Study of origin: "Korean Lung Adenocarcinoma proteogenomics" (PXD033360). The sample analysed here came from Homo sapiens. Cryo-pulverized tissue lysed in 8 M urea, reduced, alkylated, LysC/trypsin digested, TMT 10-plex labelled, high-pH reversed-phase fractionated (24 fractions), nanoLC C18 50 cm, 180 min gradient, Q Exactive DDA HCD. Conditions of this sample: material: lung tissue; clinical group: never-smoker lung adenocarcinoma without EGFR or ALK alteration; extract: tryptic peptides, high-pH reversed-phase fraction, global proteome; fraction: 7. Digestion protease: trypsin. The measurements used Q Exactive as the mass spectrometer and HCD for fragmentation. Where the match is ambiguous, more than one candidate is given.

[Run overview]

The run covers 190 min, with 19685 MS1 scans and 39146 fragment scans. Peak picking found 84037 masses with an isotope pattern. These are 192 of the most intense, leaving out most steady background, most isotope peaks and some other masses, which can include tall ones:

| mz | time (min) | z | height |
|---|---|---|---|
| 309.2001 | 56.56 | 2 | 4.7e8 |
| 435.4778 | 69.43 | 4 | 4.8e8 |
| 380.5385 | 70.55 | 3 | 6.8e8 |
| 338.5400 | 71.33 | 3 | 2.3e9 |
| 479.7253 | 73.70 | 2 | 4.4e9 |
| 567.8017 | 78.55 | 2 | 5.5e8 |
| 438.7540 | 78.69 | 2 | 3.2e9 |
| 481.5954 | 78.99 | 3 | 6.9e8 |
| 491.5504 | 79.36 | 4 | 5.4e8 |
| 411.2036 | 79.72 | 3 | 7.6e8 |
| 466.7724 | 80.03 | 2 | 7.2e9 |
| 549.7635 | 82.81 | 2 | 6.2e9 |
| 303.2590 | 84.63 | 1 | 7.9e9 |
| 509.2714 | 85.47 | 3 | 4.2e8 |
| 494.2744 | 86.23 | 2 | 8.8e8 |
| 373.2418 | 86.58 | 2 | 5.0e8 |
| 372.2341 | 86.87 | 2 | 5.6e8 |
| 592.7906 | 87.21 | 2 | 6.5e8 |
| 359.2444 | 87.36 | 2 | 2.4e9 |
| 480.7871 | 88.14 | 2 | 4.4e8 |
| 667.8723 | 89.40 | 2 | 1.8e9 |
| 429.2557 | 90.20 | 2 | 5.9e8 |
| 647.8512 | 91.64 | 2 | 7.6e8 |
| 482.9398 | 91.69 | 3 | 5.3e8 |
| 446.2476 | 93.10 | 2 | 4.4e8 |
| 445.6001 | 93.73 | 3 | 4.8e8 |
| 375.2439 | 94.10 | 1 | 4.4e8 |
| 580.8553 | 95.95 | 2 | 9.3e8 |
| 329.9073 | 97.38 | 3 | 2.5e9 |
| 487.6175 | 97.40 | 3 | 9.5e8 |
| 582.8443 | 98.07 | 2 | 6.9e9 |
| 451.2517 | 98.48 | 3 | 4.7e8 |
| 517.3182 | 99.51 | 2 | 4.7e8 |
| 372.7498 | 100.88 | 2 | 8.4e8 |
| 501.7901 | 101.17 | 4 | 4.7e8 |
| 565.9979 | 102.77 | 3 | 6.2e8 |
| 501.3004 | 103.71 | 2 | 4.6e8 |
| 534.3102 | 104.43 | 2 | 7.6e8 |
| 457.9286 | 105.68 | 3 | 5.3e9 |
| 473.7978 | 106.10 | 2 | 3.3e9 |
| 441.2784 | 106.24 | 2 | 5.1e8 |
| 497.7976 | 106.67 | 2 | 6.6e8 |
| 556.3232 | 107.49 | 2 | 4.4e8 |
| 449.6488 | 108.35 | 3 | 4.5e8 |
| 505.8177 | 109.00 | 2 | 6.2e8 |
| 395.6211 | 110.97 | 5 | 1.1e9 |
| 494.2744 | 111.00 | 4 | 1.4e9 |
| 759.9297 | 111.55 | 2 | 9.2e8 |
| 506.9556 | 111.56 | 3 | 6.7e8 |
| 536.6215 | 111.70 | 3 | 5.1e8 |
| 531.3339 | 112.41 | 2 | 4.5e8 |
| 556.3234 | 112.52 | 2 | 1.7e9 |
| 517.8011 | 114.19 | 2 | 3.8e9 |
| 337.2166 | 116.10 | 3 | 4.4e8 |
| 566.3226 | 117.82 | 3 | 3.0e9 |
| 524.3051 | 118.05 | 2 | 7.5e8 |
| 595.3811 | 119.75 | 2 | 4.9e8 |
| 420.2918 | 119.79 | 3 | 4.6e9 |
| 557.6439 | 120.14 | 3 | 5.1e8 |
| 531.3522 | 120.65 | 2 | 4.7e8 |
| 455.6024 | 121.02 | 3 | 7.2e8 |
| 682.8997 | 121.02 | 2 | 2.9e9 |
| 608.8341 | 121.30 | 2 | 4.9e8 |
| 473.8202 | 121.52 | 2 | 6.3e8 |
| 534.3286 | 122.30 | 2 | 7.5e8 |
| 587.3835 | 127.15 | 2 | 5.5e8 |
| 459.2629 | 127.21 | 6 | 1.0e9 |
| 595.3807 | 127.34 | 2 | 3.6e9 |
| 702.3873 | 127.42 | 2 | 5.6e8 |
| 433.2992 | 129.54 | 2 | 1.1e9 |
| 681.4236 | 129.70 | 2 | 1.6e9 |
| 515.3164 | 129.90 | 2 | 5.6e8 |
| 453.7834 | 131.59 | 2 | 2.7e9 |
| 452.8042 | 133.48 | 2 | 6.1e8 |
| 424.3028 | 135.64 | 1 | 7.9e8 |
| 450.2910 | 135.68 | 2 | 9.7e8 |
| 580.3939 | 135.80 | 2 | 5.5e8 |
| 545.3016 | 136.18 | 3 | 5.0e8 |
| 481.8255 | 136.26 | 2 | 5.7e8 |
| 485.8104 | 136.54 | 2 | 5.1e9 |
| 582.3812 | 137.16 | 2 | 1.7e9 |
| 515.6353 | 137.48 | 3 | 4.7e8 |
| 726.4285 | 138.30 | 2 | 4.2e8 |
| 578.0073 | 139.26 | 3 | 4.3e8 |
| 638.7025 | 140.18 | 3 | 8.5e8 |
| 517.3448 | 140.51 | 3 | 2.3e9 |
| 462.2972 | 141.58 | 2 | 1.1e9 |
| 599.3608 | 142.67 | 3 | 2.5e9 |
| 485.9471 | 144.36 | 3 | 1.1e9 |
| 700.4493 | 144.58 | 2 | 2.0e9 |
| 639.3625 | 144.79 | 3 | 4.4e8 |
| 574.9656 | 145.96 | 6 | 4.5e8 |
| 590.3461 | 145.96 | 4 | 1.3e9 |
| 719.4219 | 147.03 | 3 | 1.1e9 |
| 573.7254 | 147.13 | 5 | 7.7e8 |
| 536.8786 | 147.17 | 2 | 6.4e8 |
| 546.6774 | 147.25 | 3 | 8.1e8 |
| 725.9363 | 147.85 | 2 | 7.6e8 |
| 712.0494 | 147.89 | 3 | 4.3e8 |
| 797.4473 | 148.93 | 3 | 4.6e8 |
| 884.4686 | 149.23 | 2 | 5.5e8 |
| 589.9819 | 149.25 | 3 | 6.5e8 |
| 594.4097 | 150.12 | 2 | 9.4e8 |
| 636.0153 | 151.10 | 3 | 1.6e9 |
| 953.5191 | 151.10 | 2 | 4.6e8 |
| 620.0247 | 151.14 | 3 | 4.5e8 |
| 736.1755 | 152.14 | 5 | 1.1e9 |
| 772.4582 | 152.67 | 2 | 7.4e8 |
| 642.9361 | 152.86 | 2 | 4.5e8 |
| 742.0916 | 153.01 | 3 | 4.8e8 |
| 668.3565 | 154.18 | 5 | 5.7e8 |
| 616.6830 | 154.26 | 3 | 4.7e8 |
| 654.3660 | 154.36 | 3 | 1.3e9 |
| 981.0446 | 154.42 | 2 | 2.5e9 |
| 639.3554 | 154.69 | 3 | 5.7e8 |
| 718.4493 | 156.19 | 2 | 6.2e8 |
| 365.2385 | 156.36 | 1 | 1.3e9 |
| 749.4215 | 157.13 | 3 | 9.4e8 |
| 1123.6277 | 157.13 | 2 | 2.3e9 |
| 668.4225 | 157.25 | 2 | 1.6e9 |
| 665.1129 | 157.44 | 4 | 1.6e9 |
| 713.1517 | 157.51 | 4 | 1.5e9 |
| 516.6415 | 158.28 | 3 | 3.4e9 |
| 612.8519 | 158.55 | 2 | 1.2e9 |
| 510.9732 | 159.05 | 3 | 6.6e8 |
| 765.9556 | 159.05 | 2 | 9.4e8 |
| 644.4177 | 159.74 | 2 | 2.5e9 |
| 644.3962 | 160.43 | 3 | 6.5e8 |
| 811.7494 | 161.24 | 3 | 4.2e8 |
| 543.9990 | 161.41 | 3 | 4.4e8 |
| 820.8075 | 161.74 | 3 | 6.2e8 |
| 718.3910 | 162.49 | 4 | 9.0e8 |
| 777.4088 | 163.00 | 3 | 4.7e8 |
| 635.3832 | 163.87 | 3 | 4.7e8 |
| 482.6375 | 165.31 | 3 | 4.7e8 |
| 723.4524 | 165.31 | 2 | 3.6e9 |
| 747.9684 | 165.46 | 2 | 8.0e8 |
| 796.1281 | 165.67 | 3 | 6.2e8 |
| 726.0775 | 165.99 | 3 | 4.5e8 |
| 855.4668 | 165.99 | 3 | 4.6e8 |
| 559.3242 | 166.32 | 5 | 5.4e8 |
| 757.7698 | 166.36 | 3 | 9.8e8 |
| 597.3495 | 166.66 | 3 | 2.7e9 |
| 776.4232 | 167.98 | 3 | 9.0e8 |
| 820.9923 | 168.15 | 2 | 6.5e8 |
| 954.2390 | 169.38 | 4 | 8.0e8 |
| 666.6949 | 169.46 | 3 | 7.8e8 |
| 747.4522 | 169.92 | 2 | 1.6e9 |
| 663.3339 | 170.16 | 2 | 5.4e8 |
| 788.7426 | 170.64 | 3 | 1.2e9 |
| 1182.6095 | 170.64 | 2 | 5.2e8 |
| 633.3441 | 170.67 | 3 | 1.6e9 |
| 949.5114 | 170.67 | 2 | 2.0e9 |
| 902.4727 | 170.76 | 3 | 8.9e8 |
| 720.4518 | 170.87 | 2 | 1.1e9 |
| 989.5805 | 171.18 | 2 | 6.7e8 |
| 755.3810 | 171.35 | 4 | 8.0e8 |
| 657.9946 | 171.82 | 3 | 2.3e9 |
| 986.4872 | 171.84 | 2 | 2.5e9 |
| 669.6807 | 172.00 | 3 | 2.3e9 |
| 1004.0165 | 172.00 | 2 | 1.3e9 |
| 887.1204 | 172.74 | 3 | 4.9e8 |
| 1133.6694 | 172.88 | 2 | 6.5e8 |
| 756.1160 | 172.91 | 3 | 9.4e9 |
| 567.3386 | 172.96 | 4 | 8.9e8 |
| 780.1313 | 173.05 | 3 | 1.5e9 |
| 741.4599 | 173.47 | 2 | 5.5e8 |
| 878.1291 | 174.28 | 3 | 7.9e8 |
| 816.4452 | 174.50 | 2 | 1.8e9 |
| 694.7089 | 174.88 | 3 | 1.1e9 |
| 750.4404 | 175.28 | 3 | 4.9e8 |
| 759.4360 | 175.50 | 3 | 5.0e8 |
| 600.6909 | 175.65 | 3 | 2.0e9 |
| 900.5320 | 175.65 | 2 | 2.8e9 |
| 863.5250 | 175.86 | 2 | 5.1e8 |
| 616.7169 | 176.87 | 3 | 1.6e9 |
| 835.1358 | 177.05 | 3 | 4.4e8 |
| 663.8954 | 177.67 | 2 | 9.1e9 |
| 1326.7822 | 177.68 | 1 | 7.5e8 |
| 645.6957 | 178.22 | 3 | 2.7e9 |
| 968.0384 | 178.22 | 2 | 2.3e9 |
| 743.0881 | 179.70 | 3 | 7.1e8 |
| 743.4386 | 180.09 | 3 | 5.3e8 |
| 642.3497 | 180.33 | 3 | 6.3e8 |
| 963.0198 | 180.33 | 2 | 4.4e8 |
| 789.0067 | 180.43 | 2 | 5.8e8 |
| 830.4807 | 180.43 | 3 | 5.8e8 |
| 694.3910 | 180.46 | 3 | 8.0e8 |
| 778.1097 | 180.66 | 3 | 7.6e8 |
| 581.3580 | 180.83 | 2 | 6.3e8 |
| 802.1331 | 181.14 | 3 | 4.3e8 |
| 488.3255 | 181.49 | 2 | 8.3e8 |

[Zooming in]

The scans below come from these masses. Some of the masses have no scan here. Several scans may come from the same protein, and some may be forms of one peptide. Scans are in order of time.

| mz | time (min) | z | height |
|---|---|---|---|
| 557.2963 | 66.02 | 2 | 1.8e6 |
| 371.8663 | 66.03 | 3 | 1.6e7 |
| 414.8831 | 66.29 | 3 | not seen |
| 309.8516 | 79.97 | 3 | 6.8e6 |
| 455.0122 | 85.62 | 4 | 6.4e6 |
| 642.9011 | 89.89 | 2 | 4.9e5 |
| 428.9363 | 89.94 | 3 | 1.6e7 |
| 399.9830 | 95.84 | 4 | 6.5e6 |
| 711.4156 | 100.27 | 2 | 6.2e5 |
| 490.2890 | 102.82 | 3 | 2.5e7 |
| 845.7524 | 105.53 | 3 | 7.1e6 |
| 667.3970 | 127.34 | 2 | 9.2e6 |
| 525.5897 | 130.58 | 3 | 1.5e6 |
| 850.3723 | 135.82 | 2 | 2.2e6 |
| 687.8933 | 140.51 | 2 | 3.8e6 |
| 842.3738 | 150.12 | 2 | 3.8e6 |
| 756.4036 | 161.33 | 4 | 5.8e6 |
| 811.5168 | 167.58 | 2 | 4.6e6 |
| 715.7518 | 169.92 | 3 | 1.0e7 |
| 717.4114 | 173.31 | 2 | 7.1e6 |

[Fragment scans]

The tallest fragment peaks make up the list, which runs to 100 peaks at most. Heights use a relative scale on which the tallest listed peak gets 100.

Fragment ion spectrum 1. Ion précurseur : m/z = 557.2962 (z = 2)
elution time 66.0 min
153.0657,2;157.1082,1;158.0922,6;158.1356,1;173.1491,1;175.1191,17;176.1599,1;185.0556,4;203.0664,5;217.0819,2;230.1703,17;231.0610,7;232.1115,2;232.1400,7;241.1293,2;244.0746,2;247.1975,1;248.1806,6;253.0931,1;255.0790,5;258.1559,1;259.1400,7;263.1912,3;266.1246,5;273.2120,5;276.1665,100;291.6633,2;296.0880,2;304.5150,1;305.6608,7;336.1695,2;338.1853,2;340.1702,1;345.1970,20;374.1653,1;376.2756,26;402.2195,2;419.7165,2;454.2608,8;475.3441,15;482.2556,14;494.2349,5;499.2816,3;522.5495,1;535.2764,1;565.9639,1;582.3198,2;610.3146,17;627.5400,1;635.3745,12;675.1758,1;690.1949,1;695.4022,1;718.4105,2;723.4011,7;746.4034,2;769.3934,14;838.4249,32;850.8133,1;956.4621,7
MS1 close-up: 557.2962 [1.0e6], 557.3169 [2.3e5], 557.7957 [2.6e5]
Putative peptide: (+229.16)-DHQLDTR
How sure: 95%
Also possible: none
Labelled peaks: y1+ 175.1191, y2+ 276.1665, y6+ 769.3934, b1+ 345.1970, b2+ 482.2556, b3+ 610.3146, b4+ 723.4011, b5+ 838.4249, b5++ 419.7165, y1-H2O+ 157.1082, y1-NH3+ 158.0922, y2-H2O+ 258.1559, y2-NH3+ 259.1400, y3-NH3+ 374.1653, a2+ 454.2608, a3+ 582.3198, a4+ 695.4022, DT internal 217.0819, HQ internal 266.1246, HQLD internal 494.2349, cleaved tag 230.1703

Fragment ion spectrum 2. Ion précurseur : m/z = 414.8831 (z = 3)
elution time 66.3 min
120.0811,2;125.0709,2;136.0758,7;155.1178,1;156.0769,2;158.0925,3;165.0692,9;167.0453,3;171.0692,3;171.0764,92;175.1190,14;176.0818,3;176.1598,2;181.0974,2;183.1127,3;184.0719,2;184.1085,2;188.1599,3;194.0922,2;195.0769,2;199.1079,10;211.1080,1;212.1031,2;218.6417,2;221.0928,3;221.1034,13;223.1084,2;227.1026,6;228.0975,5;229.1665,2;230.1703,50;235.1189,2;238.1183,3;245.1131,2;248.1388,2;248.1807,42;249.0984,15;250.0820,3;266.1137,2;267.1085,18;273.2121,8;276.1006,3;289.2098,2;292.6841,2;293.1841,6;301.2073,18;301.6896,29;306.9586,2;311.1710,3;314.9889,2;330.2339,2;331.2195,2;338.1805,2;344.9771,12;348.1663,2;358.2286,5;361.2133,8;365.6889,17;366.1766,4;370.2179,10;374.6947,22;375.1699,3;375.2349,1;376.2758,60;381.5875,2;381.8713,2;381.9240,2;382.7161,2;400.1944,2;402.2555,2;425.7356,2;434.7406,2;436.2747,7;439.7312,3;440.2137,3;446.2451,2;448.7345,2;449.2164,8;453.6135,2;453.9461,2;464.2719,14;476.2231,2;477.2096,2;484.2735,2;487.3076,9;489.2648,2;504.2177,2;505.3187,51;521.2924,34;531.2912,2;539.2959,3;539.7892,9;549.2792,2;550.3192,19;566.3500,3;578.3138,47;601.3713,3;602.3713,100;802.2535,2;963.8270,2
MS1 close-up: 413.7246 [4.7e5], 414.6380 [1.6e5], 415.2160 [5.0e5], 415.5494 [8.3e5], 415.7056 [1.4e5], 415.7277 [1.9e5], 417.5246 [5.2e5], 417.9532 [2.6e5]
Putative peptide: M(+15.99)QVEHPEK(+229.16)
How sure: 99%
Also possible: none
Labelled peaks: y1+ 376.2758, y2+ 505.3187, y3+ 602.3713, y3++ 301.6896, y4++ 370.2179, y5++ 434.7406, y6++ 484.2735, b2+ 276.1006, b3+ 375.1699, b4+ 504.2177, y2-H2O+ 487.3076, y3-H2O++ 292.6841, y4-H2O++ 361.2133, y5-H2O++ 425.7356, y7-H2O++ 539.2959, y7-NH3++ 539.7892, b2-CH4SO+ 212.1031, b3-CH4SO+ 311.1710, b4-CH4SO+ 440.2137, VEH-H2O internal 348.1663, VEH internal 366.1766, cleaved tag 230.1703

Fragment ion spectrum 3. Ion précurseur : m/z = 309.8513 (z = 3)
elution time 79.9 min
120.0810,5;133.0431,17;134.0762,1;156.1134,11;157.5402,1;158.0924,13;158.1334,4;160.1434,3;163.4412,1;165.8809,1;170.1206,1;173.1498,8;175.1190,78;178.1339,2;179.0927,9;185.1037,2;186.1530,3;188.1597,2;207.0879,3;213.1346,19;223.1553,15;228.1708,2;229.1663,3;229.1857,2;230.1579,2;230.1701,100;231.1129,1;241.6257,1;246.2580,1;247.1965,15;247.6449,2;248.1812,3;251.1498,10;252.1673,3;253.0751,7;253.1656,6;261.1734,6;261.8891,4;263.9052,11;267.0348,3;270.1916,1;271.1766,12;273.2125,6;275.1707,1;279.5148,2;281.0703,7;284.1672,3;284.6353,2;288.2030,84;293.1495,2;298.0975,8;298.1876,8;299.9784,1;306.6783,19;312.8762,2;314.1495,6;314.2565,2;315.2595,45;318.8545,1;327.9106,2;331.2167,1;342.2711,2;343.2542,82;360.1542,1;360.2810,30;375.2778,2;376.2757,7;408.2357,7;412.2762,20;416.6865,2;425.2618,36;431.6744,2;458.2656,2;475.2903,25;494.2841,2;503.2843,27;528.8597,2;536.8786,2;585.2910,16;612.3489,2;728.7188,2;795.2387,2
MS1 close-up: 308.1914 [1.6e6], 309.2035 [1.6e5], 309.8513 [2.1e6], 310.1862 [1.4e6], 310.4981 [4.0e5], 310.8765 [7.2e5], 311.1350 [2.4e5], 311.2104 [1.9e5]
Putative peptide: not identified

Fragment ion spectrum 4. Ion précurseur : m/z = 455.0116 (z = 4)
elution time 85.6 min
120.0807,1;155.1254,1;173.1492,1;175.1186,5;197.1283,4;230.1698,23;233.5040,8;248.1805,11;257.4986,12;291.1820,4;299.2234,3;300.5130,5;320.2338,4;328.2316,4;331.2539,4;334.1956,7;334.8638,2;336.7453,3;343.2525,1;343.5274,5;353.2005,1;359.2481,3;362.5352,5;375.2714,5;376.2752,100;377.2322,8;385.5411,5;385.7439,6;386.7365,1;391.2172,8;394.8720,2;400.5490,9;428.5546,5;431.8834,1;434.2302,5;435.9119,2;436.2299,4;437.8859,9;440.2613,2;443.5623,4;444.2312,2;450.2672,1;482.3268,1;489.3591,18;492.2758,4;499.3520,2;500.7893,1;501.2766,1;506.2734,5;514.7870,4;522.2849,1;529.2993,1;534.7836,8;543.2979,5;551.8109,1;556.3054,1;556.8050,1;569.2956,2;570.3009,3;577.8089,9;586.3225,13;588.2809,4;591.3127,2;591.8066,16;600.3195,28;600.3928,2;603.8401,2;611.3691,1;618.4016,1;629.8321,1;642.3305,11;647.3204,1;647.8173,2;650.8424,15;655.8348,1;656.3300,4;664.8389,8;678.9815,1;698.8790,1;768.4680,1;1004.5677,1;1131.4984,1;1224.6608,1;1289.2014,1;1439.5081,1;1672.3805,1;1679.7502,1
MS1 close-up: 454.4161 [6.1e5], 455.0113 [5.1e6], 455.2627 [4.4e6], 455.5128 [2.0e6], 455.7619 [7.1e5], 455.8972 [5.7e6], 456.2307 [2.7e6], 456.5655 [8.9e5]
Putative peptide: (+229.16)-IRRDEEGNEIK(+229.16)
How sure: 99%
Also possible: none
Labelled peaks: y1+ 376.2752, y2+ 489.3591, y3+ 618.4016, b1+ 343.2525, b2+ 499.3520, b3++ 328.2316, b4++ 385.7439, b4+++ 257.4986, b5++ 450.2672, b5+++ 300.5130, b6++ 514.7870, b6+++ 343.5274, b7++ 543.2979, b7+++ 362.5352, b8++ 600.3195, b8+++ 400.5490, b9++ 664.8389, b9+++ 443.5623, y1-NH3+ 359.2481, y3-H2O+ 600.3928, y9-H2O++ 650.8424, b2-NH3+ 482.3268, b4-NH3++ 377.2322, b6-NH3++ 506.2734, b7-NH3++ 534.7836, b8-H2O++ 591.3127, b8-NH3++ 591.8066, b9-H2O++ 655.8348, b9-NH3++ 656.3300, cleaved tag 230.1698

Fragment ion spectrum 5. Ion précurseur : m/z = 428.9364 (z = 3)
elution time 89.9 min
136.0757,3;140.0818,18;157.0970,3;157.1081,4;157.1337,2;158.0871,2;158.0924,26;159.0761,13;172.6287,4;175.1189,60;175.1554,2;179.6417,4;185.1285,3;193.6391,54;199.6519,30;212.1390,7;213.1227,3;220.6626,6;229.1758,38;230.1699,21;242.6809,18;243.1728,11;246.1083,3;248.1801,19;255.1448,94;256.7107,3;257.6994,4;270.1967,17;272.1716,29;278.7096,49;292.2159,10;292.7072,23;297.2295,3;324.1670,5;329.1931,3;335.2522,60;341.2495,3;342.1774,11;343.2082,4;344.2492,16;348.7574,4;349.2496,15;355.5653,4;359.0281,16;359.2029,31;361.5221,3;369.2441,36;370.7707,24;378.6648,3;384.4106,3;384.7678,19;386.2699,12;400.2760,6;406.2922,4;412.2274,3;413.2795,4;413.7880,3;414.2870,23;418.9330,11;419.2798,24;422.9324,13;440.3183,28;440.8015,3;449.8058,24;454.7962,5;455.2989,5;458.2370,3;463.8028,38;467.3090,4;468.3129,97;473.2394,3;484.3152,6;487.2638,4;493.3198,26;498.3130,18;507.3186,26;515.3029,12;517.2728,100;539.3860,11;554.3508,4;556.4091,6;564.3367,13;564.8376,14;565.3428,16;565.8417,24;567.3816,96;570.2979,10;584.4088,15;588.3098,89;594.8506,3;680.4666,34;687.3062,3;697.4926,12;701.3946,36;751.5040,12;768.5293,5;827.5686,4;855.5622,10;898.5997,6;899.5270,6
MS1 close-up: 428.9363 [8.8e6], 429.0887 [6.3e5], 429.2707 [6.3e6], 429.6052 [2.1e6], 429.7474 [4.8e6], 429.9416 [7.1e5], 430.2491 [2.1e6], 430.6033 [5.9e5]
Putative peptide: (+229.16)-RVVLASASPR
How sure: 99%
Also possible: none
Labelled peaks: y1+ 175.1189, y2+ 272.1716, y3+ 359.2029, y5+ 517.2728, y6+ 588.3098, y7+ 701.3946, y9+ 899.5270, b1+ 386.2699, b1++ 193.6391, b2++ 243.1728, b3+ 584.4088, b3++ 292.7072, b4+ 697.4926, b4++ 349.2496, b5+ 768.5293, b5++ 384.7678, b6+ 855.5622, b7++ 463.8028, b8++ 507.3186, y1-H2O+ 157.1081, y1-NH3+ 158.0924, y2-NH3+ 255.1448, y3-NH3+ 342.1774, y4-H2O+ 412.2274, y6-H2O+ 570.2979, b2-NH3+ 468.3129, b3-NH3+ 567.3816, b4-NH3+ 680.4666, b5-NH3+ 751.5040, b6-H2O++ 419.2798, b7-H2O++ 454.7962, b8-H2O++ 498.3130, a3+ 556.4091, a6+ 827.5686, precursor-H2O+++ 422.9324, LA-CO internal 157.1337, AS internal 159.0761, LA internal 185.1285, SAS internal 246.1083, cleaved tag 230.1699, b7-H2O++ M+1 455.2989

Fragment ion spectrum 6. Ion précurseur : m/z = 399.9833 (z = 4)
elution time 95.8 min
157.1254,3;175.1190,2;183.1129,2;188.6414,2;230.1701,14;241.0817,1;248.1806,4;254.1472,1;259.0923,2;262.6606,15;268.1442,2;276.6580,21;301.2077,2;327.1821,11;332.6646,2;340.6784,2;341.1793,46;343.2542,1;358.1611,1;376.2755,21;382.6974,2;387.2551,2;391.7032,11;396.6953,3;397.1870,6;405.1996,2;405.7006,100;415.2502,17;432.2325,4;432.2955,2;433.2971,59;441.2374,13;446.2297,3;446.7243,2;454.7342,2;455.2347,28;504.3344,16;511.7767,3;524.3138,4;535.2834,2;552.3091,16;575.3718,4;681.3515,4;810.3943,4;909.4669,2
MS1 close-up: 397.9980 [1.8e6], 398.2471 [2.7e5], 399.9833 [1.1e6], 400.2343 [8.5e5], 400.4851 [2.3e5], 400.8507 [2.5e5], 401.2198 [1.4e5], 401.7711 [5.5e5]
Putative peptide: (+229.16)-ANHEEVLAAGK(+229.16)
How sure: 99%
Also possible: none
Labelled peaks: y1+ 376.2755, y1++ 188.6414, y2+ 433.2971, y3+ 504.3344, y4+ 575.3718, b1+ 301.2077, b2+ 415.2502, b3+ 552.3091, b3++ 276.6580, b4+ 681.3515, b4++ 341.1793, b5+ 810.3943, b5++ 405.7006, b6+ 909.4669, b6++ 455.2347, b7++ 511.7767, b3-NH3+ 535.2834, b3-NH3++ 268.1442, b4-NH3++ 332.6646, b5-H2O++ 396.6953, b5-NH3++ 397.1870, b6-H2O++ 446.2297, b6-NH3++ 446.7243, a2+ 387.2551, a3+ 524.3138, EE-H2O internal 241.0817, EE internal 259.0923, EEV internal 358.1611, cleaved tag 230.1701

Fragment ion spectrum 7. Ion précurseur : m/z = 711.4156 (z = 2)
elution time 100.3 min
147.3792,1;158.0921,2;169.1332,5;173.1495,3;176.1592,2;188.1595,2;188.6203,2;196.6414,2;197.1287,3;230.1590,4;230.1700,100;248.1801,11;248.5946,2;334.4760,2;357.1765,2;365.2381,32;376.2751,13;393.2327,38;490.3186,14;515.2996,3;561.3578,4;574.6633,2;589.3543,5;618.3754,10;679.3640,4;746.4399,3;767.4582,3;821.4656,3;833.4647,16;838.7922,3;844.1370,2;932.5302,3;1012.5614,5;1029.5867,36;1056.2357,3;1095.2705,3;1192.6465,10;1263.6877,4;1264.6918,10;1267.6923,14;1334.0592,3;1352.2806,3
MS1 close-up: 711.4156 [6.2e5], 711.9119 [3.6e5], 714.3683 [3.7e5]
Putative peptide: (+229.16)-YPVSQQNK(+229.16)
How sure: 90%
Also possible: none
Labelled peaks: y1+ 376.2751, y2+ 490.3186, y3+ 618.3754, y4+ 746.4399, y5+ 833.4647, y6+ 932.5302, y7+ 1029.5867, y7++ 515.2996, b1+ 393.2327, b3+ 589.3543, y7-NH3+ 1012.5614, a1+ 365.2381, a3+ 561.3578, PV-CO internal 169.1332, PV internal 197.1287, cleaved tag 230.1700

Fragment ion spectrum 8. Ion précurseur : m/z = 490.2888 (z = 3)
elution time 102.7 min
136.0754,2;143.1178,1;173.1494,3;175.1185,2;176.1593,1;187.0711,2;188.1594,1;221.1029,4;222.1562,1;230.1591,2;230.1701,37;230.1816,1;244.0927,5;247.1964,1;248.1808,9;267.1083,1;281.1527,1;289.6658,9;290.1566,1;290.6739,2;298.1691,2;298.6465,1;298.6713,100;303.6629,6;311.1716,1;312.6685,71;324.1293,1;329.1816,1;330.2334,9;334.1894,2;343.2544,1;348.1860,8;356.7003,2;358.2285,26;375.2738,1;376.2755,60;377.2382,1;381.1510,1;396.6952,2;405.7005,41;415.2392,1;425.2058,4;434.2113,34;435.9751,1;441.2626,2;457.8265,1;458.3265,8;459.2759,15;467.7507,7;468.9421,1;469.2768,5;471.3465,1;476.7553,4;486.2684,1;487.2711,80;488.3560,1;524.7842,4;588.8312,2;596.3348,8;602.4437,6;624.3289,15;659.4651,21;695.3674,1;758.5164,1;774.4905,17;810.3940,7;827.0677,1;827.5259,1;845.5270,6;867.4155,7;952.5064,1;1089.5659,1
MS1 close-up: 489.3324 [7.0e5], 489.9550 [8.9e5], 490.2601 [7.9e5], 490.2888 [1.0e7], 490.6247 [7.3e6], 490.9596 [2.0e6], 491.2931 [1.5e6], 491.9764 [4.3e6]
Putative peptide: (+229.16)-QEHADGLLK(+229.16)
How sure: 99%
Also possible: none
Labelled peaks: y1+ 376.2755, y3+ 602.4437, y4+ 659.4651, y4++ 330.2334, y5+ 774.4905, y6+ 845.5270, b1+ 358.2285, b2+ 487.2711, b3+ 624.3289, b3++ 312.6685, b4+ 695.3674, b4++ 348.1860, b5+ 810.3940, b5++ 405.7005, b6+ 867.4155, b6++ 434.2113, y2-H2O+ 471.3465, y6-H2O+ 827.5259, b3-H2O++ 303.6629, b5-H2O++ 396.6952, b6-H2O++ 425.2058, a2+ 459.2759, a3+ 596.3348, AD internal 187.0711, ADG internal 244.0927, EH internal 267.1083, HAD internal 324.1293, HADG internal 381.1510, cleaved tag 230.1701

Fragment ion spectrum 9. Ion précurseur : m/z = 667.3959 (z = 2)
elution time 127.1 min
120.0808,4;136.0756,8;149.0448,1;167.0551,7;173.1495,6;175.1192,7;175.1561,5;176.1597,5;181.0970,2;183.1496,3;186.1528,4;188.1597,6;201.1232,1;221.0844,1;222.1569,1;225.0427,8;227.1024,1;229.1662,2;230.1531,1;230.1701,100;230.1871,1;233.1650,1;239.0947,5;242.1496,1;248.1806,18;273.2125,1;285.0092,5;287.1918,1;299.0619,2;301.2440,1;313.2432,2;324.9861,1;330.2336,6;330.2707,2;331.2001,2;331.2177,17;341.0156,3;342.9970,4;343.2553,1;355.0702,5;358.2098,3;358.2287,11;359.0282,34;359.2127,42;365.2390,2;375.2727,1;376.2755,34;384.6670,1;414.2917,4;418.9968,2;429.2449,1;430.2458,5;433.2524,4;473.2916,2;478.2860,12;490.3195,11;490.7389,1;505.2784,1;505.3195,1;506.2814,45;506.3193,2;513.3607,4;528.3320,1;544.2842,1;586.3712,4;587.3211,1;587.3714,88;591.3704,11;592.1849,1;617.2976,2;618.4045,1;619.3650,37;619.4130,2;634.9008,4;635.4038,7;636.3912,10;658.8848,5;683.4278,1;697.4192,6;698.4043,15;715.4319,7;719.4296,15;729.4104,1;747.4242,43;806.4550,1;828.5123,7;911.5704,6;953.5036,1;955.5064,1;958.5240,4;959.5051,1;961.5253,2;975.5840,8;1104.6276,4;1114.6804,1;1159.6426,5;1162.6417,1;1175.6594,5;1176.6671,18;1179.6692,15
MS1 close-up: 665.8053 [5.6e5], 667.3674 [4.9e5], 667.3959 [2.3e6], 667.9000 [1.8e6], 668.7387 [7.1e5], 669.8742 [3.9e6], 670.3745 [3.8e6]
Putative peptide: (+229.16)-EFLQPNK(+229.16)
How sure: 99%
Also possible: none
Labelled peaks: y1+ 376.2755, y2+ 490.3195, y3+ 587.3714, y4+ 715.4319, y5+ 828.5123, y6+ 975.5840, b1+ 359.2127, b2+ 506.2814, b3+ 619.3650, b4+ 747.4242, b6+ 958.5240, y2-NH3+ 473.2916, y4-H2O+ 697.4192, y4-NH3+ 698.4043, b4-H2O+ 729.4104, a1+ 331.2177, a2+ 478.2860, a3+ 591.3704, a4+ 719.4296, precursor-NH3++ 658.8848, LQ internal 242.1496, imm. F 120.0808, cleaved tag 230.1701

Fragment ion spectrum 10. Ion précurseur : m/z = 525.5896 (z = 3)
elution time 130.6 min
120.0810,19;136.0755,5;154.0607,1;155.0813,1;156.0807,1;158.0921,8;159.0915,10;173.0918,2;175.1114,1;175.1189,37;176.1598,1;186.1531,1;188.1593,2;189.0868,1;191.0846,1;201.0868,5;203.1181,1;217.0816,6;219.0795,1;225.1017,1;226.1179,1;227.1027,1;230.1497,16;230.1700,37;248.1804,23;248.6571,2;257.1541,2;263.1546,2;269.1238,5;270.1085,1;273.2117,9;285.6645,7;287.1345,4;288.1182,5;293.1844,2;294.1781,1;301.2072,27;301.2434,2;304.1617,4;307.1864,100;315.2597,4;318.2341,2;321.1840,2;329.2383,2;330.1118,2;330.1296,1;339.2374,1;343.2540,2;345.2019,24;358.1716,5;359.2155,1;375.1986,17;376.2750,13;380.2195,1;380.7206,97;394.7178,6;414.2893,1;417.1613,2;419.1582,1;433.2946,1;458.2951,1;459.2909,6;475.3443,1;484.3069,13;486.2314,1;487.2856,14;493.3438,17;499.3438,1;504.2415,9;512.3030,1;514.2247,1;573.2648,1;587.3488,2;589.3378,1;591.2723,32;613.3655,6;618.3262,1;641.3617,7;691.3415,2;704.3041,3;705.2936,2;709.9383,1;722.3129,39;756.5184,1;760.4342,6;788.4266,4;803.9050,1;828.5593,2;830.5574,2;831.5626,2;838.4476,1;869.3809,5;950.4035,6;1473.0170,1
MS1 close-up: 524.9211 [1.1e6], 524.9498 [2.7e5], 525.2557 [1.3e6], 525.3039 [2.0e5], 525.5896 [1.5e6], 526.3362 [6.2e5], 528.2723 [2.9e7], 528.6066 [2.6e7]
Putative peptide: (+229.16)-AWM(+15.99)AFMSEAER with an M+1 precursor
How sure: 90%
Also possible: none
Labelled peaks: y1+ 175.1189, y2+ 304.1617, y3+ 375.1986, y4+ 504.2415, y5+ 591.2723, y6+ 722.3129, y7+ 869.3809, b1+ 301.2072, b2+ 487.2856, y1-NH3+ 158.0921, y2-NH3+ 287.1345, y3-NH3+ 358.1716, y4-H2O+ 486.2314, y5-H2O+ 573.2648, y6-H2O+ 704.3041, y6-NH3+ 705.2936, b4-CH4SO+ 641.3617, b5-CH4SO+ 788.4266, a1+ 273.2117, a2+ 459.2909, SEA-H2O internal 270.1085, SEA internal 288.1182, EAE internal 330.1296, SEAE internal 417.1613, MSEA internal 419.1582, imm. F 120.0810, imm. W 159.0915, cleaved tag 230.1700

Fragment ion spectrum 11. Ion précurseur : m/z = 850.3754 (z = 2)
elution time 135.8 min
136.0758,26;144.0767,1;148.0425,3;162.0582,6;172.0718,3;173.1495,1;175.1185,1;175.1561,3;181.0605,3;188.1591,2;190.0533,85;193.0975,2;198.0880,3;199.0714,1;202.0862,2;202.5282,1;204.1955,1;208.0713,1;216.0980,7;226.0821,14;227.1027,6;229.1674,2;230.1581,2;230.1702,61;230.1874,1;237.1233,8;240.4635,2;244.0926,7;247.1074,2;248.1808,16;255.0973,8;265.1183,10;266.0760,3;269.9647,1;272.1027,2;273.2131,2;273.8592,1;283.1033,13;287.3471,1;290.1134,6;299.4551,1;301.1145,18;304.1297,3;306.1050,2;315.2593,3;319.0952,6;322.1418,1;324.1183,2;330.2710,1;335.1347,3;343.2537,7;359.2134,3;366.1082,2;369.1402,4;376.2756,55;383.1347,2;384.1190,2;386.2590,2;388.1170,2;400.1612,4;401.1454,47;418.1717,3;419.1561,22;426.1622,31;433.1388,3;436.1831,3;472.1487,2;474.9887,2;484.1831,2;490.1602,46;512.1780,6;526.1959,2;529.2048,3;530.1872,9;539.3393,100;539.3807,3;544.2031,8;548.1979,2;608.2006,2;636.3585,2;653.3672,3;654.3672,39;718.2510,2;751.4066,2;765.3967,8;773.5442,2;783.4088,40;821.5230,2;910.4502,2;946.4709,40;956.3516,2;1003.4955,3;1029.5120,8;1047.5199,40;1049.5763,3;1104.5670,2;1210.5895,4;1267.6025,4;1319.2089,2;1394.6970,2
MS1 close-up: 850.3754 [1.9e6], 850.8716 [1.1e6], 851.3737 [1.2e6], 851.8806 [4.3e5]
Putative peptide: (+42.01)-M(+15.99)ENGYTYEDYK(+229.16)
How sure: 99%
Also possible: none
Labelled peaks: y1+ 376.2756, y2+ 539.3393, y3+ 654.3672, y4+ 783.4088, y5+ 946.4709, y6+ 1047.5199, y7+ 1210.5895, y8+ 1267.6025, b1+ 190.0533, b2+ 319.0952, b3+ 433.1388, b4+ 490.1602, y3-H2O+ 636.3585, y4-H2O+ 765.3967, y6-H2O+ 1029.5120, b2-CH4SO+ 255.0973, b3-CH4SO+ 369.1402, b4-CH4SO+ 426.1622, b4-H2O+ 472.1487, a1+ 162.0582, NG-CO internal 144.0767, NG internal 172.0718, EN-CO internal 216.0980, EN-H2O internal 226.0821, YT-CO internal 237.1233, EN internal 244.0926, YT-H2O internal 247.1074, YT internal 265.1183, ENG-H2O internal 283.1033, ENG internal 301.1145, GYT-H2O internal 304.1297, GYT internal 322.1418, NGY internal 335.1347, NGYT internal 436.1831, imm. Y 136.0758, cleaved tag 230.1702

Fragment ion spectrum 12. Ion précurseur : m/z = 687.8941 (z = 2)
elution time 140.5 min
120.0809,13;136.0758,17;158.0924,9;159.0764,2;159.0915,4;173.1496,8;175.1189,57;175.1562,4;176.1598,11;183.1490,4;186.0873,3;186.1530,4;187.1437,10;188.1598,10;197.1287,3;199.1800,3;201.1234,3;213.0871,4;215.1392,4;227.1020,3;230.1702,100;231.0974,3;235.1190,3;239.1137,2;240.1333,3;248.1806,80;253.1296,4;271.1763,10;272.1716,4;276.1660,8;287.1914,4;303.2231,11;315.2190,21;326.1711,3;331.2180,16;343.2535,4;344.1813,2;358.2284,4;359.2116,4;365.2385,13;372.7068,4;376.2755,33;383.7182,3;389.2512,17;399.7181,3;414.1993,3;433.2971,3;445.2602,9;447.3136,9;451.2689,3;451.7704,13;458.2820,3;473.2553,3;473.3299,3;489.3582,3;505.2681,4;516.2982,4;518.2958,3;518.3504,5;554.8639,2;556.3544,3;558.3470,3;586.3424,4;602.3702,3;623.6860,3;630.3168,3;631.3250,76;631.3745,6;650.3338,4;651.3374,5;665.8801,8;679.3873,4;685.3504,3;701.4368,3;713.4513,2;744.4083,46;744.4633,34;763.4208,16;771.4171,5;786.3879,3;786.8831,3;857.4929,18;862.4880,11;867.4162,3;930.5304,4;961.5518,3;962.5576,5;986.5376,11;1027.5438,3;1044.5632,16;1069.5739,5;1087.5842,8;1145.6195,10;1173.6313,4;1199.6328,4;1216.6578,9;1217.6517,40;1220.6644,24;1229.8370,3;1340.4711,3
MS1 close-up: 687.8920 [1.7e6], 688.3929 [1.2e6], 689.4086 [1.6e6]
Putative peptide: (+229.16)-TNADIIETLR
How sure: 99%
Also possible: none
Labelled peaks: y1+ 175.1189, y3+ 389.2512, y4+ 518.2958, y5+ 631.3745, y6+ 744.4633, y8+ 930.5304, y9+ 1044.5632, b1+ 331.2180, b2+ 445.2602, b3+ 516.2982, b4+ 631.3250, b5+ 744.4083, b6+ 857.4929, b7+ 986.5376, b8+ 1087.5842, y1-NH3+ 158.0924, y2-NH3+ 271.1763, y9-NH3+ 1027.5438, b8-H2O+ 1069.5739, a1+ 303.2231, IET-H2O internal 326.1711, IET internal 344.1813, NADI internal 414.1993, cleaved tag 230.1702

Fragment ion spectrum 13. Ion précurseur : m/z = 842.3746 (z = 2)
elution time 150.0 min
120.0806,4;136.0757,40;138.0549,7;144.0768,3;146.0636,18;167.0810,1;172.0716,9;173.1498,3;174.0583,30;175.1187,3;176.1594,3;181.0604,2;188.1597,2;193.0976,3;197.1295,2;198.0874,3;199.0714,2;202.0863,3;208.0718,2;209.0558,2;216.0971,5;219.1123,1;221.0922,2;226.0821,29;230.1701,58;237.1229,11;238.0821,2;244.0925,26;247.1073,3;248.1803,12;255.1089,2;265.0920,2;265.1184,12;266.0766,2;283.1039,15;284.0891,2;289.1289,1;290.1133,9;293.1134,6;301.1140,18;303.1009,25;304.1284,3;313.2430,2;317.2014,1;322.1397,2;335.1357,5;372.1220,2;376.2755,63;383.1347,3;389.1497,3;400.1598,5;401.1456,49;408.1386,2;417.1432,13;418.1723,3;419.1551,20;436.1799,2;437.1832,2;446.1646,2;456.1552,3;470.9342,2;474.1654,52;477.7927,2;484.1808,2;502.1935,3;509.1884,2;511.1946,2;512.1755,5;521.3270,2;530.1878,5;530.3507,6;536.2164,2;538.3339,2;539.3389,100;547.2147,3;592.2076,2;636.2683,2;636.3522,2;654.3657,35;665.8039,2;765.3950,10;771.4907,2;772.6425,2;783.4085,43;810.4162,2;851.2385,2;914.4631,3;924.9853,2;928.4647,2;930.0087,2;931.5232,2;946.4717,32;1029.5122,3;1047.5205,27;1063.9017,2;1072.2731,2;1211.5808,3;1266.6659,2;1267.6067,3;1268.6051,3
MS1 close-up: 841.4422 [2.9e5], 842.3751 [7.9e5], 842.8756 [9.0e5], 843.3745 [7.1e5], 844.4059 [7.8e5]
Against scan 11, this peptide measures about 16.00 Da lighter. The peaks in common include that scan's y1+, y2+, y3+, y4+, y5+, y6+ and y8+. Moved by the same mass: that scan's b2+ to 303.1009, b3+ to 417.1432, b4+ to 474.1654.
Putative peptide: (+42.01)-MENGYTYEDYK(+229.16)
How sure: 99%
Also possible: none
Labelled peaks: y1+ 376.2755, y2+ 539.3389, y3+ 654.3657, y4+ 783.4085, y5+ 946.4717, y6+ 1047.5205, y8+ 1267.6067, b1+ 174.0583, b2+ 303.1009, b3+ 417.1432, b4+ 474.1654, y2-H2O+ 521.3270, y3-H2O+ 636.3522, y4-H2O+ 765.3950, y5-H2O+ 928.4647, y6-H2O+ 1029.5122, b4-H2O+ 456.1552, a1+ 146.0636, a3+ 389.1497, NG-CO internal 144.0768, NG internal 172.0716, GY-CO internal 193.0976, EN-CO internal 216.0971, GY internal 221.0922, EN-H2O internal 226.0821, YT-CO internal 237.1229, EN internal 244.0925, YT-H2O internal 247.1073, YT internal 265.1184, ENG-H2O internal 283.1039, YE internal 293.1134, ENG internal 301.1140, GYT-H2O internal 304.1284, GYT internal 322.1397, NGY internal 335.1357, YED internal 408.1386, NGYT internal 436.1799, TYED internal 509.1884, imm. Y 136.0757, cleaved tag 230.1701, y8+ M+1 1268.6051

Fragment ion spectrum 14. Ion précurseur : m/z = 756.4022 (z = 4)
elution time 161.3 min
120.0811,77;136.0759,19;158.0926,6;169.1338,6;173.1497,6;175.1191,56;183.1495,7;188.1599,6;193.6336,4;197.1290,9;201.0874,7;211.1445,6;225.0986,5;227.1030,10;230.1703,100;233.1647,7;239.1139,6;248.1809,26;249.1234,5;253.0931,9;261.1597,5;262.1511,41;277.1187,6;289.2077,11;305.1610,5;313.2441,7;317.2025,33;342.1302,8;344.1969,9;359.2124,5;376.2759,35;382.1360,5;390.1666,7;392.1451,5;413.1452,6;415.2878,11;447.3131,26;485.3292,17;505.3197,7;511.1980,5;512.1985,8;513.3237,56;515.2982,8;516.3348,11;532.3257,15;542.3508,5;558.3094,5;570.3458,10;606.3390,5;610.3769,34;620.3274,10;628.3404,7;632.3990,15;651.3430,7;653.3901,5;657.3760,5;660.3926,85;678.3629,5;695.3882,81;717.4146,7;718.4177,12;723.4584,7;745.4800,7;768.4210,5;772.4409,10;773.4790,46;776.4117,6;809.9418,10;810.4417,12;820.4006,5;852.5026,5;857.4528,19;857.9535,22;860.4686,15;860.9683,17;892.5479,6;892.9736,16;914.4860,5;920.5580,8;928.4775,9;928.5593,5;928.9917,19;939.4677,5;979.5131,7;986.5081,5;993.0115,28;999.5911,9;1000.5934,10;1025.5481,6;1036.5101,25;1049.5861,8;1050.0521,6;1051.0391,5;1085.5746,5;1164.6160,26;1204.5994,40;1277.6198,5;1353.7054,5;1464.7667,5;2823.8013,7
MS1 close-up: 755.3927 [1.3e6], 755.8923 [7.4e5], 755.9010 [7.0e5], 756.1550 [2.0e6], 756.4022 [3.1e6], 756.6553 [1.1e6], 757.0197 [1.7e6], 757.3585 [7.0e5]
Putative peptide: (+229.16)-SPVFLFEDHTGK(+229.16)PAPEDYPLFR with an M+2 precursor
How sure: 99%
Also possible: none
Labelled peaks: y1+ 175.1191, y4+ 532.3257, y5+ 695.3882, y7+ 939.4677, y8+ 1036.5101, y10+ 1204.5994, y12++ 809.9418, y13++ 860.4686, y14++ 928.9917, y15++ 986.5081, y16++ 1051.0391, b1+ 317.2025, b3+ 513.3237, b4+ 660.3926, b5+ 773.4790, b7+ 1049.5861, b8+ 1164.6160, b9++ 651.3430, b12+++ 606.3390, y1-NH3+ 158.0926, y2-NH3+ 305.1610, y4-NH3+ 515.2982, y5-NH3+ 678.3629, a1+ 289.2077, a3+ 485.3292, a4+ 632.3990, a5+ 745.4800, PV-CO internal 169.1338, PL-CO internal 183.1495, PV internal 197.1290, PL internal 211.1445, DH-CO internal 225.0986, PE internal 227.1030, FL-CO internal 233.1647, HT internal 239.1139, FE-CO internal 249.1234, DH internal 253.0931, FL internal 261.1597, FE internal 277.1187, PED internal 342.1302, PVF internal 344.1969, EDH internal 382.1360, FED internal 392.1451, GK(+229.16) internal 415.2878, TGK(+229.16) internal 516.3348, HTGK(+229.16) internal 653.3901, imm. F 120.0811, imm. Y 136.0759, cleaved tag 230.1703, y12++ M+1 810.4417, y13++ M+1 860.9683

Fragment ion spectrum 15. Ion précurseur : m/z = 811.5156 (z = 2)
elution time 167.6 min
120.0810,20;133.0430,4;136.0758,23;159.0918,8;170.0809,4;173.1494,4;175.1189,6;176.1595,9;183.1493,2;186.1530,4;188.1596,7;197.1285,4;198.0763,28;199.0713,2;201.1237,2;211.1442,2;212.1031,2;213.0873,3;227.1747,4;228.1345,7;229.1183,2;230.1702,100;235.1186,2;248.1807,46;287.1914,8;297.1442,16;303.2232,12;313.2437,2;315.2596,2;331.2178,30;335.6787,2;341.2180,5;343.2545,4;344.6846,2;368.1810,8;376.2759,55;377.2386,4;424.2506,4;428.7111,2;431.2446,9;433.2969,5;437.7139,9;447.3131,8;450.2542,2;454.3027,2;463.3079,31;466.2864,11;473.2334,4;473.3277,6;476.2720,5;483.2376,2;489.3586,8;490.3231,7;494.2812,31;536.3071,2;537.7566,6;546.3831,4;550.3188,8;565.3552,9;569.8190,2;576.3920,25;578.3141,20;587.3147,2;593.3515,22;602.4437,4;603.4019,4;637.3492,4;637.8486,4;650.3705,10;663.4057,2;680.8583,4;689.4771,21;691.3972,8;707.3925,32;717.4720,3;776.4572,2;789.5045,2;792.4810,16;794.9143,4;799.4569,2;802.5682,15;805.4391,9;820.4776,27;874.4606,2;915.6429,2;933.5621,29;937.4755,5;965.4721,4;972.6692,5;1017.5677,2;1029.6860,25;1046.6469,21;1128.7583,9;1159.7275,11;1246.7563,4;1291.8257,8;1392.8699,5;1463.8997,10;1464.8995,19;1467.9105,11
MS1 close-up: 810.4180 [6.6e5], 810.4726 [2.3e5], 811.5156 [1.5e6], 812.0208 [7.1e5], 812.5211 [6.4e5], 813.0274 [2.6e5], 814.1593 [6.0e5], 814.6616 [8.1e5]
Putative peptide: (+229.16)-TYVGGILLLSK(+229.16)
How sure: 99%
Also possible: none
Labelled peaks: y1+ 376.2759, y2+ 463.3079, y3+ 576.3920, y4+ 689.4771, y6+ 915.6429, y7+ 972.6692, y8+ 1029.6860, y9+ 1128.7583, y10+ 1291.8257, b1+ 331.2178, b2+ 494.2812, b3+ 593.3515, b4+ 650.3705, b5+ 707.3925, b6+ 820.4776, b7+ 933.5621, b8+ 1046.6469, b9+ 1159.7275, b10+ 1246.7563, b2-H2O+ 476.2720, a1+ 303.2232, a2+ 466.2864, a3+ 565.3552, a6+ 792.4810, LS internal 201.1237, IL internal 227.1747, GGI internal 228.1345, GGIL internal 341.2180, imm. Y 136.0758, cleaved tag 230.1702

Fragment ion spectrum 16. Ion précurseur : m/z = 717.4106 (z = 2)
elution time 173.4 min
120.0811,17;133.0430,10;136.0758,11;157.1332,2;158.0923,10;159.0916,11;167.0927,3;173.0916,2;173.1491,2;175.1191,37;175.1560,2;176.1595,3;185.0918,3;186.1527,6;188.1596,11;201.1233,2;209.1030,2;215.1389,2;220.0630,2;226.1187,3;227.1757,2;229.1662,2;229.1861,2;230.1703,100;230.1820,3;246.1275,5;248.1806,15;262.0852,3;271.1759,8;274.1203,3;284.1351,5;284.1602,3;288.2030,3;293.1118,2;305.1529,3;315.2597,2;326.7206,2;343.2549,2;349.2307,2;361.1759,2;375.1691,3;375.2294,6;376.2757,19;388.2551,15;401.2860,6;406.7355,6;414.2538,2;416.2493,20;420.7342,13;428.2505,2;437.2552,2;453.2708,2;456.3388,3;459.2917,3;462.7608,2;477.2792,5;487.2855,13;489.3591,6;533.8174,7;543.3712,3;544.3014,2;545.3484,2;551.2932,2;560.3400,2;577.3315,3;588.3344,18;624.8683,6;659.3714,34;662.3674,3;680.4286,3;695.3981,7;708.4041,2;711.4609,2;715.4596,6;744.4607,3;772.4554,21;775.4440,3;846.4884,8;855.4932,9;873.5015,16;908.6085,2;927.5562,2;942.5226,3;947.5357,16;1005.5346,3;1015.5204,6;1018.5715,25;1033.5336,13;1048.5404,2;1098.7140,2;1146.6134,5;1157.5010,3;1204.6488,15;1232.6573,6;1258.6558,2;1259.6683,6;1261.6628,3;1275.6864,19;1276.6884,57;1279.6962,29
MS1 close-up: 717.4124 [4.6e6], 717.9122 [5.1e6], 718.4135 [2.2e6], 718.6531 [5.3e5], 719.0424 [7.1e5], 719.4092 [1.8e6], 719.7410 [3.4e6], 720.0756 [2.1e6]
Putative peptide: (+229.16)-WATALTC(+57.02)LLR
How sure: 99%
Also possible: none
Labelled peaks: y1+ 175.1191, y2+ 288.2030, y3+ 401.2860, y5+ 662.3674, y6+ 775.4440, y7+ 846.4884, y8+ 947.5357, y9+ 1018.5715, b1+ 416.2493, b2+ 487.2855, b3+ 588.3344, b4+ 659.3714, b5+ 772.4554, b6+ 873.5015, b7+ 1033.5336, b8+ 1146.6134, y1-NH3+ 158.0923, y2-NH3+ 271.1759, b6-H2O+ 855.4932, b7-H2O+ 1015.5204, a1+ 388.2551, a2+ 459.2917, a3+ 560.3400, a5+ 744.4607, a7+ 1005.5346, precursor-H2O++ 708.4041, LTC(+57.02) internal 375.1691, imm. C(cam) 133.0430, imm. W 159.0916, cleaved tag 230.1703

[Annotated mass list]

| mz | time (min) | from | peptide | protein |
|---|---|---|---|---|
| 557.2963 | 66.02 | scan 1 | (+229.16)-DHQLDTR | ASMTL |
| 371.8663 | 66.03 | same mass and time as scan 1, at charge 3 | (+229.16)-DHQLDTR | ASMTL |
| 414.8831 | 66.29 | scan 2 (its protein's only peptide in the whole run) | M(+15.99)QVEHPEK(+229.16) | COLGALT1 (rests on one peptide) |
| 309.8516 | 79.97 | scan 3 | unlabelled | - |
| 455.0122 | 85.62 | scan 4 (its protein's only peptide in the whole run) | (+229.16)-IRRDEEGNEIK(+229.16) | LEO1 (rests on one peptide) |
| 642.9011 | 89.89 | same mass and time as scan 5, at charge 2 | (+229.16)-RVVLASASPR | ASMTL |
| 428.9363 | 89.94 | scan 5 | (+229.16)-RVVLASASPR | ASMTL |
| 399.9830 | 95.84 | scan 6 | (+229.16)-ANHEEVLAAGK(+229.16) | PNP |
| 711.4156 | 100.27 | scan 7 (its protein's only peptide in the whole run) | (+229.16)-YPVSQQNK(+229.16) | BTK (rests on one peptide) |
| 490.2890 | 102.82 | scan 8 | (+229.16)-QEHADGLLK(+229.16) | DDX46 |
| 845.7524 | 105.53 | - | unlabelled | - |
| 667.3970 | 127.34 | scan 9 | (+229.16)-EFLQPNK(+229.16) | OAS2 |
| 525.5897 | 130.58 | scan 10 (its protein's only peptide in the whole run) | (+229.16)-AWM(+15.99)AFMSEAER with an M+1 precursor | PACSIN2 (rests on one peptide) |
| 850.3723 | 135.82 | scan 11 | (+42.01)-M(+15.99)ENGYTYEDYK(+229.16) | PNP |
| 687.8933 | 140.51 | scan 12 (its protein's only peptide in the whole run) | (+229.16)-TNADIIETLR | MEF2D (rests on one peptide) |
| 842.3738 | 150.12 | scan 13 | (+42.01)-MENGYTYEDYK(+229.16) | PNP |
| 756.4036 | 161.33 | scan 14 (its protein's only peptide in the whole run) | (+229.16)-SPVFLFEDHTGK(+229.16)PAPEDYPLFR with an M+2 precursor | COL11A1 (rests on one peptide) |
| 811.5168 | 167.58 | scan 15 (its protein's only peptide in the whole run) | (+229.16)-TYVGGILLLSK(+229.16) | B4GALT7 (rests on one peptide) |
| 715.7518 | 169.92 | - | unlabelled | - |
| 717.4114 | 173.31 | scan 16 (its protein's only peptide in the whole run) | (+229.16)-WATALTC(+57.02)LLR | SPHK2 (or a close relative) (rests on one peptide) |

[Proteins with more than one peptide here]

- Scans 1 and 5: 2 peptides of Probable bifunctional dTTP/UTP pyrophosphatase/methyltransferase protein (ASMTL, O95671). These scans cover residues 14-23 and 134-140 of its 621 residues.
- Scans 6, 11 and 13: 2 peptides of Purine nucleoside phosphorylase (PNP, P00491). These scans cover residues 1-11 and 255-265 of its 289 residues.